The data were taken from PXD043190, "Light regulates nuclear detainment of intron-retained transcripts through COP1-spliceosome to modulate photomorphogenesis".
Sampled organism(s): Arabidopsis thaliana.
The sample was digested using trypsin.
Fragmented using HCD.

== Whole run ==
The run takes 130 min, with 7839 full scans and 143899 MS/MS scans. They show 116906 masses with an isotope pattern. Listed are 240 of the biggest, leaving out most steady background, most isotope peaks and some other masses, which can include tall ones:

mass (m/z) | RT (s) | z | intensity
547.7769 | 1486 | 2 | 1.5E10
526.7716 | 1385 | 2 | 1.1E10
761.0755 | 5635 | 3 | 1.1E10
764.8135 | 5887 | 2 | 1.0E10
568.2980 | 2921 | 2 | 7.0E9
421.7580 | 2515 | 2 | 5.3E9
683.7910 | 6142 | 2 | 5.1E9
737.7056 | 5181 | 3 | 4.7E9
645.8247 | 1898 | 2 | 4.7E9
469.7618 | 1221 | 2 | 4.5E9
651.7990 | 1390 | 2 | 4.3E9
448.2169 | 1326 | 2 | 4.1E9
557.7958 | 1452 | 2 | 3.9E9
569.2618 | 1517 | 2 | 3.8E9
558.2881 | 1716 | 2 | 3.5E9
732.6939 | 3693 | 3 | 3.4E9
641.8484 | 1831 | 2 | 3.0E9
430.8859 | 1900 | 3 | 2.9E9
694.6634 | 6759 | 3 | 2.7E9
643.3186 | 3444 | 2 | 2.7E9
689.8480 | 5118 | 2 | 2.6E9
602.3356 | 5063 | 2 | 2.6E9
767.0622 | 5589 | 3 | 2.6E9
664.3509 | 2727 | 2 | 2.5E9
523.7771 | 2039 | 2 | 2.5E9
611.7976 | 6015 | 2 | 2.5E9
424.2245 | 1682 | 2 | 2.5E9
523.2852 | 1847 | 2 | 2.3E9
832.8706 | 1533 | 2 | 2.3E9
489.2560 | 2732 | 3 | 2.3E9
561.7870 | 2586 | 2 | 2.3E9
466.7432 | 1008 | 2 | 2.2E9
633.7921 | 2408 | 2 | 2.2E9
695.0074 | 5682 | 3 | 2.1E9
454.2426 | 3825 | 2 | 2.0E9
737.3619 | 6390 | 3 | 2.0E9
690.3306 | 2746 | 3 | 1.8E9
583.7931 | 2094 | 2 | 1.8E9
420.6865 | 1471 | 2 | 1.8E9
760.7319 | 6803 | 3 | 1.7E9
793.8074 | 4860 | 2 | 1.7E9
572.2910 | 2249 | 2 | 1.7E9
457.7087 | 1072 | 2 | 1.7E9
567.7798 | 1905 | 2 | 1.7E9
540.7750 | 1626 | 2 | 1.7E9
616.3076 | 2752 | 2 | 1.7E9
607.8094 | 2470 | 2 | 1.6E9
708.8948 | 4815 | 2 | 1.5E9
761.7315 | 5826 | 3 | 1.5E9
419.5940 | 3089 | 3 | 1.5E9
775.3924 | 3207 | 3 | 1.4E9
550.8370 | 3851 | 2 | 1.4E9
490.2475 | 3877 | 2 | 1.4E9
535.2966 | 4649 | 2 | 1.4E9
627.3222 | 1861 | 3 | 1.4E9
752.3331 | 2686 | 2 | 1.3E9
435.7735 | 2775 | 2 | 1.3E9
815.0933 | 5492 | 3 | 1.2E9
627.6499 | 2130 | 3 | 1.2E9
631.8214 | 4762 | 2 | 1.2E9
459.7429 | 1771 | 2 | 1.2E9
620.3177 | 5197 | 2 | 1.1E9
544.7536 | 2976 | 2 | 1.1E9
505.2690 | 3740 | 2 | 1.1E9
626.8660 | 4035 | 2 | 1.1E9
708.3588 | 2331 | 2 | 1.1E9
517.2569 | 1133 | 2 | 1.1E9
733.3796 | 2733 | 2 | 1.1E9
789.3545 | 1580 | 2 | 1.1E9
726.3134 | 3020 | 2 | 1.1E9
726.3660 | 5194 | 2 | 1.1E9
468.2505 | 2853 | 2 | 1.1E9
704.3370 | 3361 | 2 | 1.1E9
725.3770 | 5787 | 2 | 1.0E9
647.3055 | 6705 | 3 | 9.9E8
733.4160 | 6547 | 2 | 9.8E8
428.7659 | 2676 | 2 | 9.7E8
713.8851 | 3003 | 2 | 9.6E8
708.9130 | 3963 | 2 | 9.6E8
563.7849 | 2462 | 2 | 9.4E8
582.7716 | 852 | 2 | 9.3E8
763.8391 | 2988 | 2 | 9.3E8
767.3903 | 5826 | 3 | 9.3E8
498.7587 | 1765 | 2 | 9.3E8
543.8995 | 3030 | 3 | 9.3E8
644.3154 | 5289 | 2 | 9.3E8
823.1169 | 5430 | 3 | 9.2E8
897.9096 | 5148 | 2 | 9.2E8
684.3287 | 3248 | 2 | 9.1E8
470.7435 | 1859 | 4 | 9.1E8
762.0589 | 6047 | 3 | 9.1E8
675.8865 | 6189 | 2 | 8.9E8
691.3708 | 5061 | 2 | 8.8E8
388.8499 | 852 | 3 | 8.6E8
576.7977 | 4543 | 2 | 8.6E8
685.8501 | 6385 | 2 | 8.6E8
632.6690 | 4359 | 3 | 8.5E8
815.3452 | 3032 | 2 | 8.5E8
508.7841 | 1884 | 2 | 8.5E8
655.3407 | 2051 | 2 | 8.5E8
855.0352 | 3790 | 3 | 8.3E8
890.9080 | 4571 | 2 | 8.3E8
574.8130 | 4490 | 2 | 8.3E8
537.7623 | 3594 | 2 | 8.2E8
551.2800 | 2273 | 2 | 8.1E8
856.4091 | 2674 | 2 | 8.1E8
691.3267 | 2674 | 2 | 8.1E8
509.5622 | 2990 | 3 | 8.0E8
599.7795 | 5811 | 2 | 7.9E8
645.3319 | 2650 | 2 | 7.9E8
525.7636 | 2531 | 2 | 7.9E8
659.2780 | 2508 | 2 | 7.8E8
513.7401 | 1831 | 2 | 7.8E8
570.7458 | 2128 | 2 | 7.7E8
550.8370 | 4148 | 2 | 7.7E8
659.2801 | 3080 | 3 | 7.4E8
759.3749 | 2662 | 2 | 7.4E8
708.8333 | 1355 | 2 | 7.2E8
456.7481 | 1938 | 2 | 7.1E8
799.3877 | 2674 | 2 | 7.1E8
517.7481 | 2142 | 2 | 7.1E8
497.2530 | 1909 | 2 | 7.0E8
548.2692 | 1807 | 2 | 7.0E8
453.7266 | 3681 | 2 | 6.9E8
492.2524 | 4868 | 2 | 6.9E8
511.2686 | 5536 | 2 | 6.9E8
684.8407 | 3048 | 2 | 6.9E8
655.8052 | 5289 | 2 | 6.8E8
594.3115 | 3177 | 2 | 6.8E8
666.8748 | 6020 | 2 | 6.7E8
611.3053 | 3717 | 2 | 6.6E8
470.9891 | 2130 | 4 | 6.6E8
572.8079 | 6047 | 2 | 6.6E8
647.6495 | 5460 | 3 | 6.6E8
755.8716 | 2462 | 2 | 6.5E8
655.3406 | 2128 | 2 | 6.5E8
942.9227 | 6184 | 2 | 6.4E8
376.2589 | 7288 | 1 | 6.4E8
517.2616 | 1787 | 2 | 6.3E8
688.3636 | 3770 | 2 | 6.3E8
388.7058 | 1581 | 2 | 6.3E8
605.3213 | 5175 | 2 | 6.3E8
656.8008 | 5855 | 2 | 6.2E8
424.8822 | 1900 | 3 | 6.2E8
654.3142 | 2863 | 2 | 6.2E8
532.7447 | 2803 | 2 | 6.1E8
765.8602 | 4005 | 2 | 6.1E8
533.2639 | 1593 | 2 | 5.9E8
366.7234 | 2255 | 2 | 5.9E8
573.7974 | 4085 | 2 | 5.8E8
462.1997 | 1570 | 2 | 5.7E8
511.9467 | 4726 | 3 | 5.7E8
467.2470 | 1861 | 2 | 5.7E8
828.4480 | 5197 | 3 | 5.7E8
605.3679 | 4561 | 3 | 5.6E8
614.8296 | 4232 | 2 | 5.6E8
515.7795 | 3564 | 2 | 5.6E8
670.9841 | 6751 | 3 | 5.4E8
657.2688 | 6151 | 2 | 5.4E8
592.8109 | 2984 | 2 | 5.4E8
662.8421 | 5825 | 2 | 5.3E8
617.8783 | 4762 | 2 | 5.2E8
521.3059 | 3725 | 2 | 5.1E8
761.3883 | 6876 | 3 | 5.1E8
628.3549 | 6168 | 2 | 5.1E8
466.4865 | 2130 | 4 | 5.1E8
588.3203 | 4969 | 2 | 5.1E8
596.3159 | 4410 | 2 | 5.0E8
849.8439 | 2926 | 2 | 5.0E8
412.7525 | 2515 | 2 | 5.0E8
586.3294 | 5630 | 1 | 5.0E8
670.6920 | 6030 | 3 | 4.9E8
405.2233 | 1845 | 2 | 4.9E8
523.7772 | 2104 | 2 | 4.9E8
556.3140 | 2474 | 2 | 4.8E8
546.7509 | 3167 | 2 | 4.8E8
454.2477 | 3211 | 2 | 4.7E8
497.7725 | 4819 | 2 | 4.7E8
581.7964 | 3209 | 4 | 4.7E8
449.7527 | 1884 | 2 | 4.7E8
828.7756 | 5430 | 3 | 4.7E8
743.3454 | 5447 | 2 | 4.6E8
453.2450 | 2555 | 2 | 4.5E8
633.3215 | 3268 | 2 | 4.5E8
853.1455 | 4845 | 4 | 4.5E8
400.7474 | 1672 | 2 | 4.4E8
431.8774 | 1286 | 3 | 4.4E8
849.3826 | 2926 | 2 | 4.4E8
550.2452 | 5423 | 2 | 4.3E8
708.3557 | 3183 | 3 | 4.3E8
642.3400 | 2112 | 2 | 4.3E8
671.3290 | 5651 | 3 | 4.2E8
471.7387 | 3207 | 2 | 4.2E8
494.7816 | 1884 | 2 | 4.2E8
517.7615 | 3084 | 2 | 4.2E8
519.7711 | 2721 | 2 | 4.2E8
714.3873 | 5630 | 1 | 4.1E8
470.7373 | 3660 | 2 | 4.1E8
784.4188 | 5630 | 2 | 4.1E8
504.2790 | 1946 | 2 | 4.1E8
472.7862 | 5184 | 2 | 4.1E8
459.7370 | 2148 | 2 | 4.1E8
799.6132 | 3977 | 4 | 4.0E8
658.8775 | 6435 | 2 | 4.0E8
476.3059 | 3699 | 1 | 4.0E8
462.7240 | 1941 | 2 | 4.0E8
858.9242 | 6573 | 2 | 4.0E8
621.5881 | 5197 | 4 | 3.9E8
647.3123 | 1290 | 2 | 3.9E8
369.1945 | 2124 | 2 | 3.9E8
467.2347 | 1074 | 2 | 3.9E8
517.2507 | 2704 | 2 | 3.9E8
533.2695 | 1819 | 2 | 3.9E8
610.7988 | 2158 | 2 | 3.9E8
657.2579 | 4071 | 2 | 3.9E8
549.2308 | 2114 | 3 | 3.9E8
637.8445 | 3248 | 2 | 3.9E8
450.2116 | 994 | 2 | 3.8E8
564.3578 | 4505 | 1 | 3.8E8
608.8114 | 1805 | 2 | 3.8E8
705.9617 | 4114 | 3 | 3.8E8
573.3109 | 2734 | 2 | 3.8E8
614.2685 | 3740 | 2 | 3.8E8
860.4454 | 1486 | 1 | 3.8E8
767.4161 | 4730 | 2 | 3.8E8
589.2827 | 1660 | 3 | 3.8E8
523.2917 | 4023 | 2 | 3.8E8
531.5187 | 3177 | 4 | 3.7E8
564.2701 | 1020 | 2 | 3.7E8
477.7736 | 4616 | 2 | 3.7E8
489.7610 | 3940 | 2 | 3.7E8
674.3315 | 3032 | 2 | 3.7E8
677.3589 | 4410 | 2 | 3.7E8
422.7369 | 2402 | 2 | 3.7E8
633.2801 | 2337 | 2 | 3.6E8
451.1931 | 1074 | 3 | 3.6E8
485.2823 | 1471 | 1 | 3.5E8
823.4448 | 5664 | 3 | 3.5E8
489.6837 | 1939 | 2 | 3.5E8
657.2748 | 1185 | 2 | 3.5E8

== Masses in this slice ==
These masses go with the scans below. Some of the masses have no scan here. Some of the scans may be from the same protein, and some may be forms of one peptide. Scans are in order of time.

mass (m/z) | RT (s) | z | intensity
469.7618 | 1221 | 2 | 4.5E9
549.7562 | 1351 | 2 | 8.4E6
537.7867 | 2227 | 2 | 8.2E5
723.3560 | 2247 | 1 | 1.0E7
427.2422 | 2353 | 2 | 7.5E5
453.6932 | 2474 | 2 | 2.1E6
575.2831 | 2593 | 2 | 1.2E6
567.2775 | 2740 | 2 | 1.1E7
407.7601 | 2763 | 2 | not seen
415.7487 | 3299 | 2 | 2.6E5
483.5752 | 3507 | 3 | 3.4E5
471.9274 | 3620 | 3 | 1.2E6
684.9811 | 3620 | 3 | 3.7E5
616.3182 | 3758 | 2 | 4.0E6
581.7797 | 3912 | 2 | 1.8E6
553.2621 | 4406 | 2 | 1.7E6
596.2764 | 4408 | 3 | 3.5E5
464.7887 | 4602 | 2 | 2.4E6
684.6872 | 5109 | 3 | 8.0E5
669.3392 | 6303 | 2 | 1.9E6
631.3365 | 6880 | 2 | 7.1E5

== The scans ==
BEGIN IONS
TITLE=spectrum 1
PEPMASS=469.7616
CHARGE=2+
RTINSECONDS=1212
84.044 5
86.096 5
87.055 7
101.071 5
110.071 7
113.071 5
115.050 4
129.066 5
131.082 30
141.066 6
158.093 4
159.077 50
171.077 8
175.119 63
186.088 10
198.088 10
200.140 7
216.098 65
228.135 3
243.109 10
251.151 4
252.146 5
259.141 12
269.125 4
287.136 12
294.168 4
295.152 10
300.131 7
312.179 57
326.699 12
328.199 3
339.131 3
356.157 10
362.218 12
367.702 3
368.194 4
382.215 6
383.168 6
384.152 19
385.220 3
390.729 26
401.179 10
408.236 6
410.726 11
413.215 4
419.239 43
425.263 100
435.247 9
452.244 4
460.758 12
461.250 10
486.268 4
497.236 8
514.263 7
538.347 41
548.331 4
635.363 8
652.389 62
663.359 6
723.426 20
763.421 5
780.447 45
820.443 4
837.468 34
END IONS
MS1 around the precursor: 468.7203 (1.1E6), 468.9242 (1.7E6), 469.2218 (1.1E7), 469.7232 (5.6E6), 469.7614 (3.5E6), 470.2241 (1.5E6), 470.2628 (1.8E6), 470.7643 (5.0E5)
Match: no reliable match

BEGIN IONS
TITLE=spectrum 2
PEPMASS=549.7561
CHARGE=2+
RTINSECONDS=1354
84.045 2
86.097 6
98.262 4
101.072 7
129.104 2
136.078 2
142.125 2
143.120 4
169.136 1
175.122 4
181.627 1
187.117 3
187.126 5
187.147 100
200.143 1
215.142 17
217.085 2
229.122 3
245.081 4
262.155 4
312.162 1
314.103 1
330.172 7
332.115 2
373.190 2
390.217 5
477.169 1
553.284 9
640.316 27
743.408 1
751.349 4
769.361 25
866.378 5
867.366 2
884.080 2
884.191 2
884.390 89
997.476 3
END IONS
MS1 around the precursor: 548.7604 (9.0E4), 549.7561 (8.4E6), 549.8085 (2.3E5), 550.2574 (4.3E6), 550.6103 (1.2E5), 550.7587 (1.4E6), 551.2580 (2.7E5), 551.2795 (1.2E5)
Match: TLDESYQSR
How sure: 99%
From: Hydroxymethylglutaryl-CoA synthase (HMGS, P54873)
Matched peaks: imm(E-H2O) = 84.05; imm(L/I) = 86.10; imm(Q) = 101.07; imm(Y) = 136.08; y1 = 175.12; a2 = 187.15; b2 = 215.14; internal ES = 217.09; internal LD = 229.12; internal DE = 245.08; y2 = 262.16; b3-H2O = 312.16; internal DES-H2O = 314.10; b3 = 330.17; internal DES = 332.12; y3-NH3 = 373.19; y3 = 390.22; y4 = 553.28; y5 = 640.32; y6-H2O = 751.35; y6 = 769.36; y7-H2O = 866.38; y7-NH3 = 867.37; y7 = 884.39; y8 = 997.48

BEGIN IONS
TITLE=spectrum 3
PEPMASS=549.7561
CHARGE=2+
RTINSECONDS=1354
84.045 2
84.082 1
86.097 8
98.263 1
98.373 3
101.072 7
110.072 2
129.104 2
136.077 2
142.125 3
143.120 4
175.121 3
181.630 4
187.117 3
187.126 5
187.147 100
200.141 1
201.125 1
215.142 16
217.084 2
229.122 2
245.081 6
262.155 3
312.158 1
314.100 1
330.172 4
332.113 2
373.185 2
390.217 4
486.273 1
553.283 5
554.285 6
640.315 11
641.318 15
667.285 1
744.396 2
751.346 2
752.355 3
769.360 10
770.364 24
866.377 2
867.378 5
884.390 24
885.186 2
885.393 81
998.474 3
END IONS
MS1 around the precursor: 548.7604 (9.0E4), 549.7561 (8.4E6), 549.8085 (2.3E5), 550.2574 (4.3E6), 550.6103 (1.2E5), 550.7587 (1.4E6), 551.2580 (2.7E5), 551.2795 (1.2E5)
Same precursor as scan 2 and at about the same time. Recurring here: that scan's b3, y1, y2, y3, y4, y5, y6 and y7.
Match: TLDESYQSR
How sure: 99%
From: Hydroxymethylglutaryl-CoA synthase (HMGS, P54873)
Matched peaks: imm(E-H2O) = 84.05; imm(L/I) = 86.10; imm(Q) = 101.07; imm(Y) = 136.08; y1 = 175.12; a2 = 187.15; internal LD-CO = 201.13; b2 = 215.14; internal ES = 217.08; internal LD = 229.12; internal DE = 245.08; y2 = 262.16; b3-H2O = 312.16; b3 = 330.17; internal DES = 332.11; y3 = 390.22; y4 = 553.28; y5 = 640.32; y6-H2O = 751.35; y6 = 769.36; y7-H2O = 866.38; y7 = 884.39

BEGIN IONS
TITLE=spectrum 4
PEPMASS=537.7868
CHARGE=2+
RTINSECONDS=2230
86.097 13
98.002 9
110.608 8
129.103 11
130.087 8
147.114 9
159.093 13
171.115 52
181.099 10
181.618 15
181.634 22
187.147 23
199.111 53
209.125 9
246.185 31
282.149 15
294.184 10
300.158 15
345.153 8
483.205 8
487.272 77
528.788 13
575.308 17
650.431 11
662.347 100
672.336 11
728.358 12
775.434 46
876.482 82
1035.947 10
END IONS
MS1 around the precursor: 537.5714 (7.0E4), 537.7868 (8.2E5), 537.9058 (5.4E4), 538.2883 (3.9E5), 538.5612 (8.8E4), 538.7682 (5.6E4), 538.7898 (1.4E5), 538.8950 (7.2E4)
Match: TPTISAEEVK
How sure: 99%
From: NusB/RsmB/TIM44 domain-containing protein (At4g26370, A0A654FSY8)
Matched peaks: imm(L/I) = 86.10; y1-H2O = 129.10; y1-NH3 = 130.09; y1 = 147.11; a2 = 171.12; b2-H2O = 181.10; b2 = 199.11; y2 = 246.19; b3-H2O = 282.15; b3 = 300.16; y9^2 = 487.27; precursor-H2O^2 = 528.79; y5 = 575.31; y6 = 662.35; y7 = 775.43; y8 = 876.48

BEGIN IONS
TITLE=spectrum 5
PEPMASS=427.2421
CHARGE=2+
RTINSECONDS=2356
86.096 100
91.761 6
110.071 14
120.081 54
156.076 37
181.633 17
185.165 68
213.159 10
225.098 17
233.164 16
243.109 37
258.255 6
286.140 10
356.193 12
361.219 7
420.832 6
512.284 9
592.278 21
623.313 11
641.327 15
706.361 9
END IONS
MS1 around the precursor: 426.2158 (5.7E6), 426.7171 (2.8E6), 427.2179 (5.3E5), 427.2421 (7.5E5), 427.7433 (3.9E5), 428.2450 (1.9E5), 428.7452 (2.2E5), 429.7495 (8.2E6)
Match: IVEGVLSH
How sure: 99%
From: ERBB-3 BINDING PROTEIN 1 (EBP1, Q96327)
Matched peaks: imm(L/I) = 86.10; imm(H) = 110.07; y1 = 156.08; a2 = 185.17; b2 = 213.16; y2-H2O = 225.10; y2 = 243.11; internal VEG = 286.14; y3 = 356.19; y5 = 512.28; y6-H2O = 623.31; y6 = 641.33

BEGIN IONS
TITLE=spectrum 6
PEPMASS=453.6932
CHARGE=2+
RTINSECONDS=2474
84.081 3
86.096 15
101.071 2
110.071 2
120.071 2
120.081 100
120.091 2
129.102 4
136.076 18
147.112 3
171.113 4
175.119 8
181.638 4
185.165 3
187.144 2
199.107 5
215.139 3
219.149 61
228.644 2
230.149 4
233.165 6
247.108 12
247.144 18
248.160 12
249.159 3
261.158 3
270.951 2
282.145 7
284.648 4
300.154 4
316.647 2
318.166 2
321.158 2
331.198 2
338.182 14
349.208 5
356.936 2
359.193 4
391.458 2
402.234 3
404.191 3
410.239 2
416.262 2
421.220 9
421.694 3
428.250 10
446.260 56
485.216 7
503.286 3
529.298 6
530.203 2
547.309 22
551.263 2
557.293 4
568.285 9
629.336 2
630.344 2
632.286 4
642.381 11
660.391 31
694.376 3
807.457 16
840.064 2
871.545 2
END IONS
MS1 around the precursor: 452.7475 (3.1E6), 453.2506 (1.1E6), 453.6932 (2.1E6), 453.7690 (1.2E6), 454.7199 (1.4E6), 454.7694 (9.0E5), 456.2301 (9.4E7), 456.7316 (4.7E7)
Match: no reliable match

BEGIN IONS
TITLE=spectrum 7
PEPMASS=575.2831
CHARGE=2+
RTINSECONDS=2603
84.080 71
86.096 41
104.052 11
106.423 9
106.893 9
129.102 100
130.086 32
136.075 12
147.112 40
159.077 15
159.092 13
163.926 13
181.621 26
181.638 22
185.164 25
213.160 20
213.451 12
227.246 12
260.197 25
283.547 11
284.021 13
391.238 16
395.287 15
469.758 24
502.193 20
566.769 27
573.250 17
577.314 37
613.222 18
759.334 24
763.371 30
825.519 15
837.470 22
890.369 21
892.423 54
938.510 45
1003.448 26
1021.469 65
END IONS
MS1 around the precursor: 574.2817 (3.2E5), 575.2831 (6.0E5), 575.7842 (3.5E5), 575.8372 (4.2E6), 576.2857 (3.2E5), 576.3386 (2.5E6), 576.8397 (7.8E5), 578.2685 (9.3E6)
Match: KEEADWMLK
How sure: 99%
From: Saposin B-type domain-containing protein (C24_LOCUS19636, A0A5S9XX06)
Matched peaks: imm(K-NH3) = 84.08; imm(L/I) = 86.10; imm(M) = 104.05; y1-H2O = 129.10; y1-NH3 = 130.09; y1 = 147.11; imm(W) = 159.09; y2 = 260.20; y3 = 391.24; internal EADW = 502.19; precursor-NH3^2 = 566.77; b5 = 573.25; y4 = 577.31; b6 = 759.33; y6 = 763.37; b7 = 890.37; y7 = 892.42; b8 = 1003.45; y8 = 1021.47

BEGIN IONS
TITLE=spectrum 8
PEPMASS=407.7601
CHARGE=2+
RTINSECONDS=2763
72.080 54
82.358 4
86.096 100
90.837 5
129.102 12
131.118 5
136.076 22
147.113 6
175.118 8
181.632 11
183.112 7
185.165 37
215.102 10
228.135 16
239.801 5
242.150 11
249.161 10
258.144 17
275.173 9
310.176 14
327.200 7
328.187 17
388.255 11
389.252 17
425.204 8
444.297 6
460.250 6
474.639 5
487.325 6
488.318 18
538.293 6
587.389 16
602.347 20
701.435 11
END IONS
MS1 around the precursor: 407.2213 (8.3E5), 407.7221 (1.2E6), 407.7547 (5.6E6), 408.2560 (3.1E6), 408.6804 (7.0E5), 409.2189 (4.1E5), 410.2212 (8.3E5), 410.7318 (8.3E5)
Match: LNVVLTR
How sure: 90%
From: Bifunctional dihydrofolate reductase-thymidylate synthase 1 (THY-1, Q05762)
Matched peaks: imm(V) = 72.08; imm(L/I) = 86.10; y1 = 175.12; b2 = 228.14; b3-NH3 = 310.18; b3 = 327.20; y3 = 389.25; y4 = 488.32; y5 = 587.39; y6 = 701.44

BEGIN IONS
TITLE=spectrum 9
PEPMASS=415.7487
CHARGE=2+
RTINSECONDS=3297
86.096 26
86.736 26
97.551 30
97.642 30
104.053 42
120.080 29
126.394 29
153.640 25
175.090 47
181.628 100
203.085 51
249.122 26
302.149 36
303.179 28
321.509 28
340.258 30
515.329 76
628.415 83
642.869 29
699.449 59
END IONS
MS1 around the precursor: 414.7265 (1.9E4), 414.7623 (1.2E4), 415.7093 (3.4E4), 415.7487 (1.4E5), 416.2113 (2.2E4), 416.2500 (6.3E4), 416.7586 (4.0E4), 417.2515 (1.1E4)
Match: MALVIGAR
How sure: 98%
From: Nuclear pore complex protein NUP93B (NUP93B, F4J284)
Matched peaks: imm(L/I) = 86.10; imm(M) = 104.05; a2 = 175.09; b2 = 203.09; y3 = 303.18; y5 = 515.33; y6 = 628.42; y7 = 699.45

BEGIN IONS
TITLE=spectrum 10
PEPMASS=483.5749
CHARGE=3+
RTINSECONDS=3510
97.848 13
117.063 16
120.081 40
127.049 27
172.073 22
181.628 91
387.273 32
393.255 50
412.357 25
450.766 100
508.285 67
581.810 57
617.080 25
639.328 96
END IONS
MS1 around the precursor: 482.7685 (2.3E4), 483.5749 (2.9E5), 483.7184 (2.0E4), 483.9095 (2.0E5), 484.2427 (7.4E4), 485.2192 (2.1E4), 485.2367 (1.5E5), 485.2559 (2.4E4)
Match: GNDFDDRELIVR
How sure: 99%
From: Alpha-mannosidase 2 (GMII, Q9LFR0)
Matched peaks: imm(F) = 120.08; b2 = 172.07; y3 = 387.27; y6^2 = 393.26; y7^2 = 450.77; y8^2 = 508.29; y9^2 = 581.81; y10^2 = 639.33

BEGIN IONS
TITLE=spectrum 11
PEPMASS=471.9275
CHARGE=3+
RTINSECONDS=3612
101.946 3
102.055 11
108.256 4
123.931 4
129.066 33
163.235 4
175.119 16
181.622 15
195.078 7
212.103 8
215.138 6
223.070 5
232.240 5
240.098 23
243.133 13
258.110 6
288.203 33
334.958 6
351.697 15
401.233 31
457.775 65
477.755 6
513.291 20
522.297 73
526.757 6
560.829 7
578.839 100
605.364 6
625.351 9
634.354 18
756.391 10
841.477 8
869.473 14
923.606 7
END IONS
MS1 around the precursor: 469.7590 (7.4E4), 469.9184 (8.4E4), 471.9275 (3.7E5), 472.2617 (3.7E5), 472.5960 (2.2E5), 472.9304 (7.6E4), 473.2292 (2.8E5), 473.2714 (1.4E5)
Match: EQLELVREEIR
How sure: 99%
From: non-specific serine/threonine protein kinase (At5g08160, A0A178UQ32)
Matched peaks: a1 = 102.06; y1 = 175.12; internal LE-CO = 215.14; b2-H2O = 240.10; internal LE = 243.13; b2 = 258.11; y2 = 288.20; y5^2 = 351.70; y6^2 = 401.23; y7^2 = 457.78; y8-H2O^2 = 513.29; y8^2 = 522.30; y9^2 = 578.84; y10-NH3^2 = 634.35

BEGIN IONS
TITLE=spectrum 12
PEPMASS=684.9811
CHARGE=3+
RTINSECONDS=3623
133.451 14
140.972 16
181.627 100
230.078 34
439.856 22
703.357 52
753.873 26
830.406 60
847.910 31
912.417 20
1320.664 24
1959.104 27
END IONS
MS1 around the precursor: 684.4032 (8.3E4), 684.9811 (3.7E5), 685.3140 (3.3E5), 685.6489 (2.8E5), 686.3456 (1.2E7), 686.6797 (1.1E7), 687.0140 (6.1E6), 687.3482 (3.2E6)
Match: DNEGMTPLDHLPQGQGSEK
How sure: 90%
From: AAA-type ATPase family protein / ankyrin repeat family protein (At3g24530, Q9C5C7)
Matched peaks: b2 = 230.08; y13^2 = 703.36; y14^2 = 753.87; y8 = 830.41; y16^2 = 847.91; y17^2 = 912.42

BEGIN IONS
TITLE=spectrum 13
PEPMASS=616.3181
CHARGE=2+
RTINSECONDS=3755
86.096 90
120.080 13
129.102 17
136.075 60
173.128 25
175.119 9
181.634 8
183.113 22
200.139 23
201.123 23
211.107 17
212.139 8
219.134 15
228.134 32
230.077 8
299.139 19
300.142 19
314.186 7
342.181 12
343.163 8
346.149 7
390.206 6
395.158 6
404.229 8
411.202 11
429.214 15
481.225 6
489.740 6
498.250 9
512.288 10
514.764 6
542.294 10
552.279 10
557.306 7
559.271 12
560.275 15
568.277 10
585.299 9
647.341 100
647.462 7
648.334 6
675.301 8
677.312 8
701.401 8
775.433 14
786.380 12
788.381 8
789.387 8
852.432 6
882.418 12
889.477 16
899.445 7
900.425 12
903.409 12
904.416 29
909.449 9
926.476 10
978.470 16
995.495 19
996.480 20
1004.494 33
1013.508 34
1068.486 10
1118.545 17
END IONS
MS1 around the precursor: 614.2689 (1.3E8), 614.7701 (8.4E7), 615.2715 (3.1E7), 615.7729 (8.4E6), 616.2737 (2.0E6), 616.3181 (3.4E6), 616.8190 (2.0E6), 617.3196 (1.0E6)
Match: LNDNKPPFSIS
How sure: 99%
From: Hydroxymethylglutaryl-CoA synthase (HMGS, P54873)
Matched peaks: imm(L/I) = 86.10; imm(F) = 120.08; a2 = 200.14; y2-H2O = 201.12; b2-NH3 = 211.11; y2 = 219.13; b2 = 228.13; internal ND = 230.08; internal PPF = 342.18; b3 = 343.16; b7^2 = 390.21; internal PPFS = 429.21; b9-H2O^2 = 498.25; internal PPFSI = 542.29; a5 = 557.31; b5-NH3 = 568.28; b5 = 585.30; y6 = 647.34; y7 = 775.43; y8 = 889.48; b8-NH3 = 909.45; b8 = 926.48; b9-H2O = 995.50; b9-NH3 = 996.48; y9 = 1004.49; b9 = 1013.51; y10 = 1118.55

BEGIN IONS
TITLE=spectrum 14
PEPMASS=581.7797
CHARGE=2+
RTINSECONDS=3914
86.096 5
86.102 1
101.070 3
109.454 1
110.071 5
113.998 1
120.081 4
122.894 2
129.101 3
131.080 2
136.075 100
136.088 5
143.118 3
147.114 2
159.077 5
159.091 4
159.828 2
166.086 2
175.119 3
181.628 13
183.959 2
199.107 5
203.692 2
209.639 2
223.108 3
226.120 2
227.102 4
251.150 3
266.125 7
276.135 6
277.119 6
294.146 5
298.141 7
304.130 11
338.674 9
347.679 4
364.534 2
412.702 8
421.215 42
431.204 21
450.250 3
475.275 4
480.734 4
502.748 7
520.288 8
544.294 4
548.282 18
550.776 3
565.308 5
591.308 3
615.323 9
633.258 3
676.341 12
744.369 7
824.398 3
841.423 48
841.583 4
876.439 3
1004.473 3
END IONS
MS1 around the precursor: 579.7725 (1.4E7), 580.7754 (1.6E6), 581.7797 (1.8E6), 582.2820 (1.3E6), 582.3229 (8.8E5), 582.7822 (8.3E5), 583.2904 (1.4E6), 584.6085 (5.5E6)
Match: ASYPEALHQF
How sure: 99%
From: non-specific serine/threonine protein kinase (At5g08160, A0A178UQ32)
Matched peaks: imm(L/I) = 86.10; imm(Q) = 101.07; imm(H) = 110.07; imm(F) = 120.08; a2 = 131.08; imm(Y) = 136.08; b2 = 159.08; y1 = 166.09; internal PE-CO = 199.11; internal PE = 227.10; internal LH = 251.15; internal HQ = 266.13; y2-H2O = 276.14; y2-NH3 = 277.12; y2 = 294.15; internal PEA = 298.14; b3-H2O = 304.13; y7-NH3^2 = 412.70; y7^2 = 421.22; y3 = 431.20; internal ALHQ = 450.25; y8^2 = 502.75; y4 = 544.29; internal PEALH = 548.28; y5 = 615.32; internal PEALHQ = 676.34; y6 = 744.37; y7-NH3 = 824.40; y7 = 841.42

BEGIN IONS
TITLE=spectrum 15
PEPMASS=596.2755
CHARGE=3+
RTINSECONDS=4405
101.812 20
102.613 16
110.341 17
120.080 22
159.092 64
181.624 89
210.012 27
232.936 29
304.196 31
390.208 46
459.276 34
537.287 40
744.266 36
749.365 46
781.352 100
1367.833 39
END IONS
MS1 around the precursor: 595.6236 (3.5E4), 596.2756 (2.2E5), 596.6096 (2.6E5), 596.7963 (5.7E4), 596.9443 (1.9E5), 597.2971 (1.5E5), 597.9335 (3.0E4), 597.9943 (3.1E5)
Match: LSHGPEQWADEFASGR
How sure: 90%
From: Peroxisome biogenesis protein 5 (PEX5, Q9FMA3)
Matched peaks: imm(F) = 120.08; imm(W) = 159.09; y4 = 390.21; y5 = 537.29; b7 = 749.37; y7 = 781.35

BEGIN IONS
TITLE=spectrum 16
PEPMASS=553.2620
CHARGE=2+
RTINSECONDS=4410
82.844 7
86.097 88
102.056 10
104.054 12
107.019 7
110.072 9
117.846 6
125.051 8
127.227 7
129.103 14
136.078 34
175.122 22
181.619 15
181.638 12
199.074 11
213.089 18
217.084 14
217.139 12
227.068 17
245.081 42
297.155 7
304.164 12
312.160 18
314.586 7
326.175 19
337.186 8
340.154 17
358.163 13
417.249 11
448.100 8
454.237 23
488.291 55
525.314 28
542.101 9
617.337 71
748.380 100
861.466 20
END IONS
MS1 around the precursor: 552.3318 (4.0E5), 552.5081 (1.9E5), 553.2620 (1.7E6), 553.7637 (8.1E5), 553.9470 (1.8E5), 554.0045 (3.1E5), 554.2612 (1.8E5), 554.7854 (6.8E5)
Match: EDIMEAIER
How sure: 99%
From: Probable inactive ATP-dependent zinc metalloprotease FTSHI 3, chloroplastic (FTSHI3, Q9M895)
Matched peaks: imm(L/I) = 86.10; a1 = 102.06; imm(M) = 104.05; y1 = 175.12; a2 = 217.08; b2-H2O = 227.07; b2 = 245.08; y2 = 304.16; b3-H2O = 340.15; b3 = 358.16; y3 = 417.25; y4 = 488.29; y5 = 617.34; y6 = 748.38; y7 = 861.47

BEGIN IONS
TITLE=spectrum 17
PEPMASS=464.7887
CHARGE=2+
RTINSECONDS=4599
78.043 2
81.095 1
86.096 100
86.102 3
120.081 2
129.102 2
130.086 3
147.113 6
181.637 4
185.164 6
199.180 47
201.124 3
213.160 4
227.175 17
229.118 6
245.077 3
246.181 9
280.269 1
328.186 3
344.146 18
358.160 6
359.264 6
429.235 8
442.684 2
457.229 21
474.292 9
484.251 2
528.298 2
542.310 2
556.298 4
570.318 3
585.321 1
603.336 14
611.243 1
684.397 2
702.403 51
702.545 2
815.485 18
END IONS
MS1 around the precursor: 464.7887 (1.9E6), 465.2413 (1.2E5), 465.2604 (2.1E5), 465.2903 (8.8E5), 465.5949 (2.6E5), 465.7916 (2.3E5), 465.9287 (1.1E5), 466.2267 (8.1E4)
Match: ILVEDLVK
How sure: 99%
From: Mitochondrial proton/calcium exchanger protein (LETM2, F4IBH5)
Matched peaks: imm(L/I) = 86.10; y1-H2O = 129.10; y1-NH3 = 130.09; y1 = 147.11; internal LV-CO = 185.16; a2 = 199.18; internal VE-CO = 201.12; internal LV = 213.16; b2 = 227.18; internal VE = 229.12; internal ED = 245.08; y2 = 246.18; internal DLV = 328.19; internal VED = 344.15; internal EDL = 358.16; y3 = 359.26; internal LVED = 457.23; y4 = 474.29; b5 = 570.32; y5-H2O = 585.32; y5 = 603.34; y6-H2O = 684.40; y6 = 702.40; y7 = 815.49

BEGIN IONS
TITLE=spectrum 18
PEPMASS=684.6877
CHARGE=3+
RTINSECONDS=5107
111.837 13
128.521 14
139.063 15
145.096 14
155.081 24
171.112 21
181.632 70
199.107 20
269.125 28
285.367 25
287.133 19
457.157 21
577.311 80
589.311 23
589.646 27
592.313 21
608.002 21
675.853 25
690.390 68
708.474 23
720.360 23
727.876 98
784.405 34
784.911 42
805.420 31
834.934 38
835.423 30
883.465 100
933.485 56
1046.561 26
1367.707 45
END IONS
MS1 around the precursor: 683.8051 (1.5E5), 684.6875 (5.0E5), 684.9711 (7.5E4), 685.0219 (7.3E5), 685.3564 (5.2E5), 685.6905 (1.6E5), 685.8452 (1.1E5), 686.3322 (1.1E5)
Match: ATNPTLSPSHLQDLPGFTR
How sure: 99%
From: (S)-ureidoglycine aminohydrolase (UGLYAH, Q8GXV5)
Matched peaks: a2 = 145.10; b2-H2O = 155.08; internal PT-CO = 171.11; internal PT = 199.11; b3-H2O = 269.13; b3 = 287.13; y5 = 577.31; y16^3 = 589.31; y16^3 isotope = 589.65; y10^2 = 592.31; y12-NH3^2 = 675.85; y6 = 690.39; y13^2 = 727.88; y14^2 = 784.41; y14^2 isotope = 784.91; y7 = 805.42; y15^2 = 834.93; y16^2 = 883.47; y8 = 933.49; y9 = 1046.56; y12 = 1367.71

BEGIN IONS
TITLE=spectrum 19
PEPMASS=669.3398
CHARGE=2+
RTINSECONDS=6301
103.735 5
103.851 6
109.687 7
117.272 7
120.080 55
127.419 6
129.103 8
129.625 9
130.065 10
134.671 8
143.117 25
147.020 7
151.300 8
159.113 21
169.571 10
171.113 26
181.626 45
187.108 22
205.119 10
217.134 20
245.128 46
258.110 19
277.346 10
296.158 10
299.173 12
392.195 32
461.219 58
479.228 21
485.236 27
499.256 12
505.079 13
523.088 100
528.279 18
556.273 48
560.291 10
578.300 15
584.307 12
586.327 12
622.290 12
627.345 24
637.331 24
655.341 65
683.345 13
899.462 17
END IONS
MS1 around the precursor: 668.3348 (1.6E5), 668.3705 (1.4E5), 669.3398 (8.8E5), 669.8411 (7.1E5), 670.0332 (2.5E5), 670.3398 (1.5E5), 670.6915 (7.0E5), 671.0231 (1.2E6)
Match: AVAGEAGVPFFSVS
How sure: 99%
From: Probable inactive ATP-dependent zinc metalloprotease FTSHI 3, chloroplastic (FTSHI3, Q9M895)
Matched peaks: imm(F) = 120.08; a2 = 143.12; b2 = 171.11; y2-H2O = 187.11; y2 = 205.12; internal AGE = 258.11; b4 = 299.17; internal PFF = 392.20; internal PFFS = 479.23; b6 = 499.26; a7 = 528.28; b7 = 556.27; internal PFFSV = 578.30; a8 = 627.35; b8-H2O = 637.33; b8 = 655.34; y6 = 683.35; b10 = 899.46

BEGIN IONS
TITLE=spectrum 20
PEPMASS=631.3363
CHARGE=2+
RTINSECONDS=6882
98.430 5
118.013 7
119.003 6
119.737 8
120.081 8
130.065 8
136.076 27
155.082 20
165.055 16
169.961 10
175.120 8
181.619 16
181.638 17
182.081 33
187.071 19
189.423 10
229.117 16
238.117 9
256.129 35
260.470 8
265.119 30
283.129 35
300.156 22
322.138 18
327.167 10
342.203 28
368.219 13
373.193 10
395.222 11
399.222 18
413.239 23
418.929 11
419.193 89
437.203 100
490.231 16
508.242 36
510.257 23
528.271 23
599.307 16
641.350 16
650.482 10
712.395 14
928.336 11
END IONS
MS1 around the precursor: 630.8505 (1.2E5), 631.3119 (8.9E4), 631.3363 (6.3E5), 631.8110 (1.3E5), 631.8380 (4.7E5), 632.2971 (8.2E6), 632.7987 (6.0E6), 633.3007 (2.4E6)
Match: EGIIDLLAPGTY
How sure: 99%
From: Hydroxymethylglutaryl-CoA synthase (HMGS, P54873)
Matched peaks: imm(Y) = 136.08; internal PG = 155.08; y1 = 182.08; b2 = 187.07; internal ID = 229.12; internal PGT-H2O = 238.12; internal PGT = 256.13; y2-H2O = 265.12; y2 = 283.13; b3 = 300.16; y3-H2O = 322.14; internal APGT = 327.17; internal IID = 342.20; internal GIID = 399.22; b4 = 413.24; y4-H2O = 419.19; y4 = 437.20; y5-H2O = 490.23; y5 = 508.24; b5-H2O = 510.26; b5 = 528.27; b6 = 641.35

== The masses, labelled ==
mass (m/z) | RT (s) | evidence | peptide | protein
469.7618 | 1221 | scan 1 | unlabelled | -
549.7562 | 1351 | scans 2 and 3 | TLDESYQSR | HMGS
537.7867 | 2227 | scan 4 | TPTISAEEVK | NusB/RsmB/TIM44 domain-containing protein (A0A654FSY8)
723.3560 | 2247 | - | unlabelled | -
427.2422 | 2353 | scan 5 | IVEGVLSH | EBP1
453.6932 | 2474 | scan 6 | unlabelled | -
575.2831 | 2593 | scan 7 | KEEADWMLK | Saposin B-type domain-containing protein (A0A5S9XX06)
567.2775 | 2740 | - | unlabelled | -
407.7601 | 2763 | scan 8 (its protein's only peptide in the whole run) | LNVVLTR | THY-1 (rests on one peptide)
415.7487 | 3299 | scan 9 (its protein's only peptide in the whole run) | MALVIGAR | NUP93B (rests on one peptide)
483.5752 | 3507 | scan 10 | GNDFDDRELIVR | GMII
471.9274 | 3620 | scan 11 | EQLELVREEIR | non-specific serine/threonine protein kinase (A0A178UQ32)
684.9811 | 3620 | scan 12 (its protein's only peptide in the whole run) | DNEGMTPLDHLPQGQGSEK | AAA-type ATPase family protein / ankyrin repeat family protein (Q9C5C7) (rests on one peptide)
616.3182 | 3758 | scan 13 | LNDNKPPFSIS | HMGS
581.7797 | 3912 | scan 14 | ASYPEALHQF | non-specific serine/threonine protein kinase (A0A178UQ32)
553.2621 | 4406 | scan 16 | EDIMEAIER | FTSHI3
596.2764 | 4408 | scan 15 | LSHGPEQWADEFASGR | PEX5
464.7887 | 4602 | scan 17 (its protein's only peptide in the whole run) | ILVEDLVK | LETM2 (rests on one peptide)
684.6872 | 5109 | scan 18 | ATNPTLSPSHLQDLPGFTR | UGLYAH
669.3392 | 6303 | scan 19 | AVAGEAGVPFFSVS | FTSHI3
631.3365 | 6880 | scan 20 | EGIIDLLAPGTY | HMGS

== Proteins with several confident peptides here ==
- Scans 2, 3, 13 and 20: 3 peptides of Hydroxymethylglutaryl-CoA synthase (HMGS, P54873). These scans cover residues 288-296, 370-380 and 424-435 of its 461 residues.
- Scans 11 and 14: 2 peptides of non-specific serine/threonine protein kinase (At5g08160, A0A178UQ32). These scans cover residues 88-98 and 307-316 of its 347 residues.
- Scans 16 and 19: 2 peptides of Probable inactive ATP-dependent zinc metalloprotease FTSHI 3, chloroplastic (FTSHI3, Q9M895). These scans cover residues 386-399 and 564-572 of its 622 residues.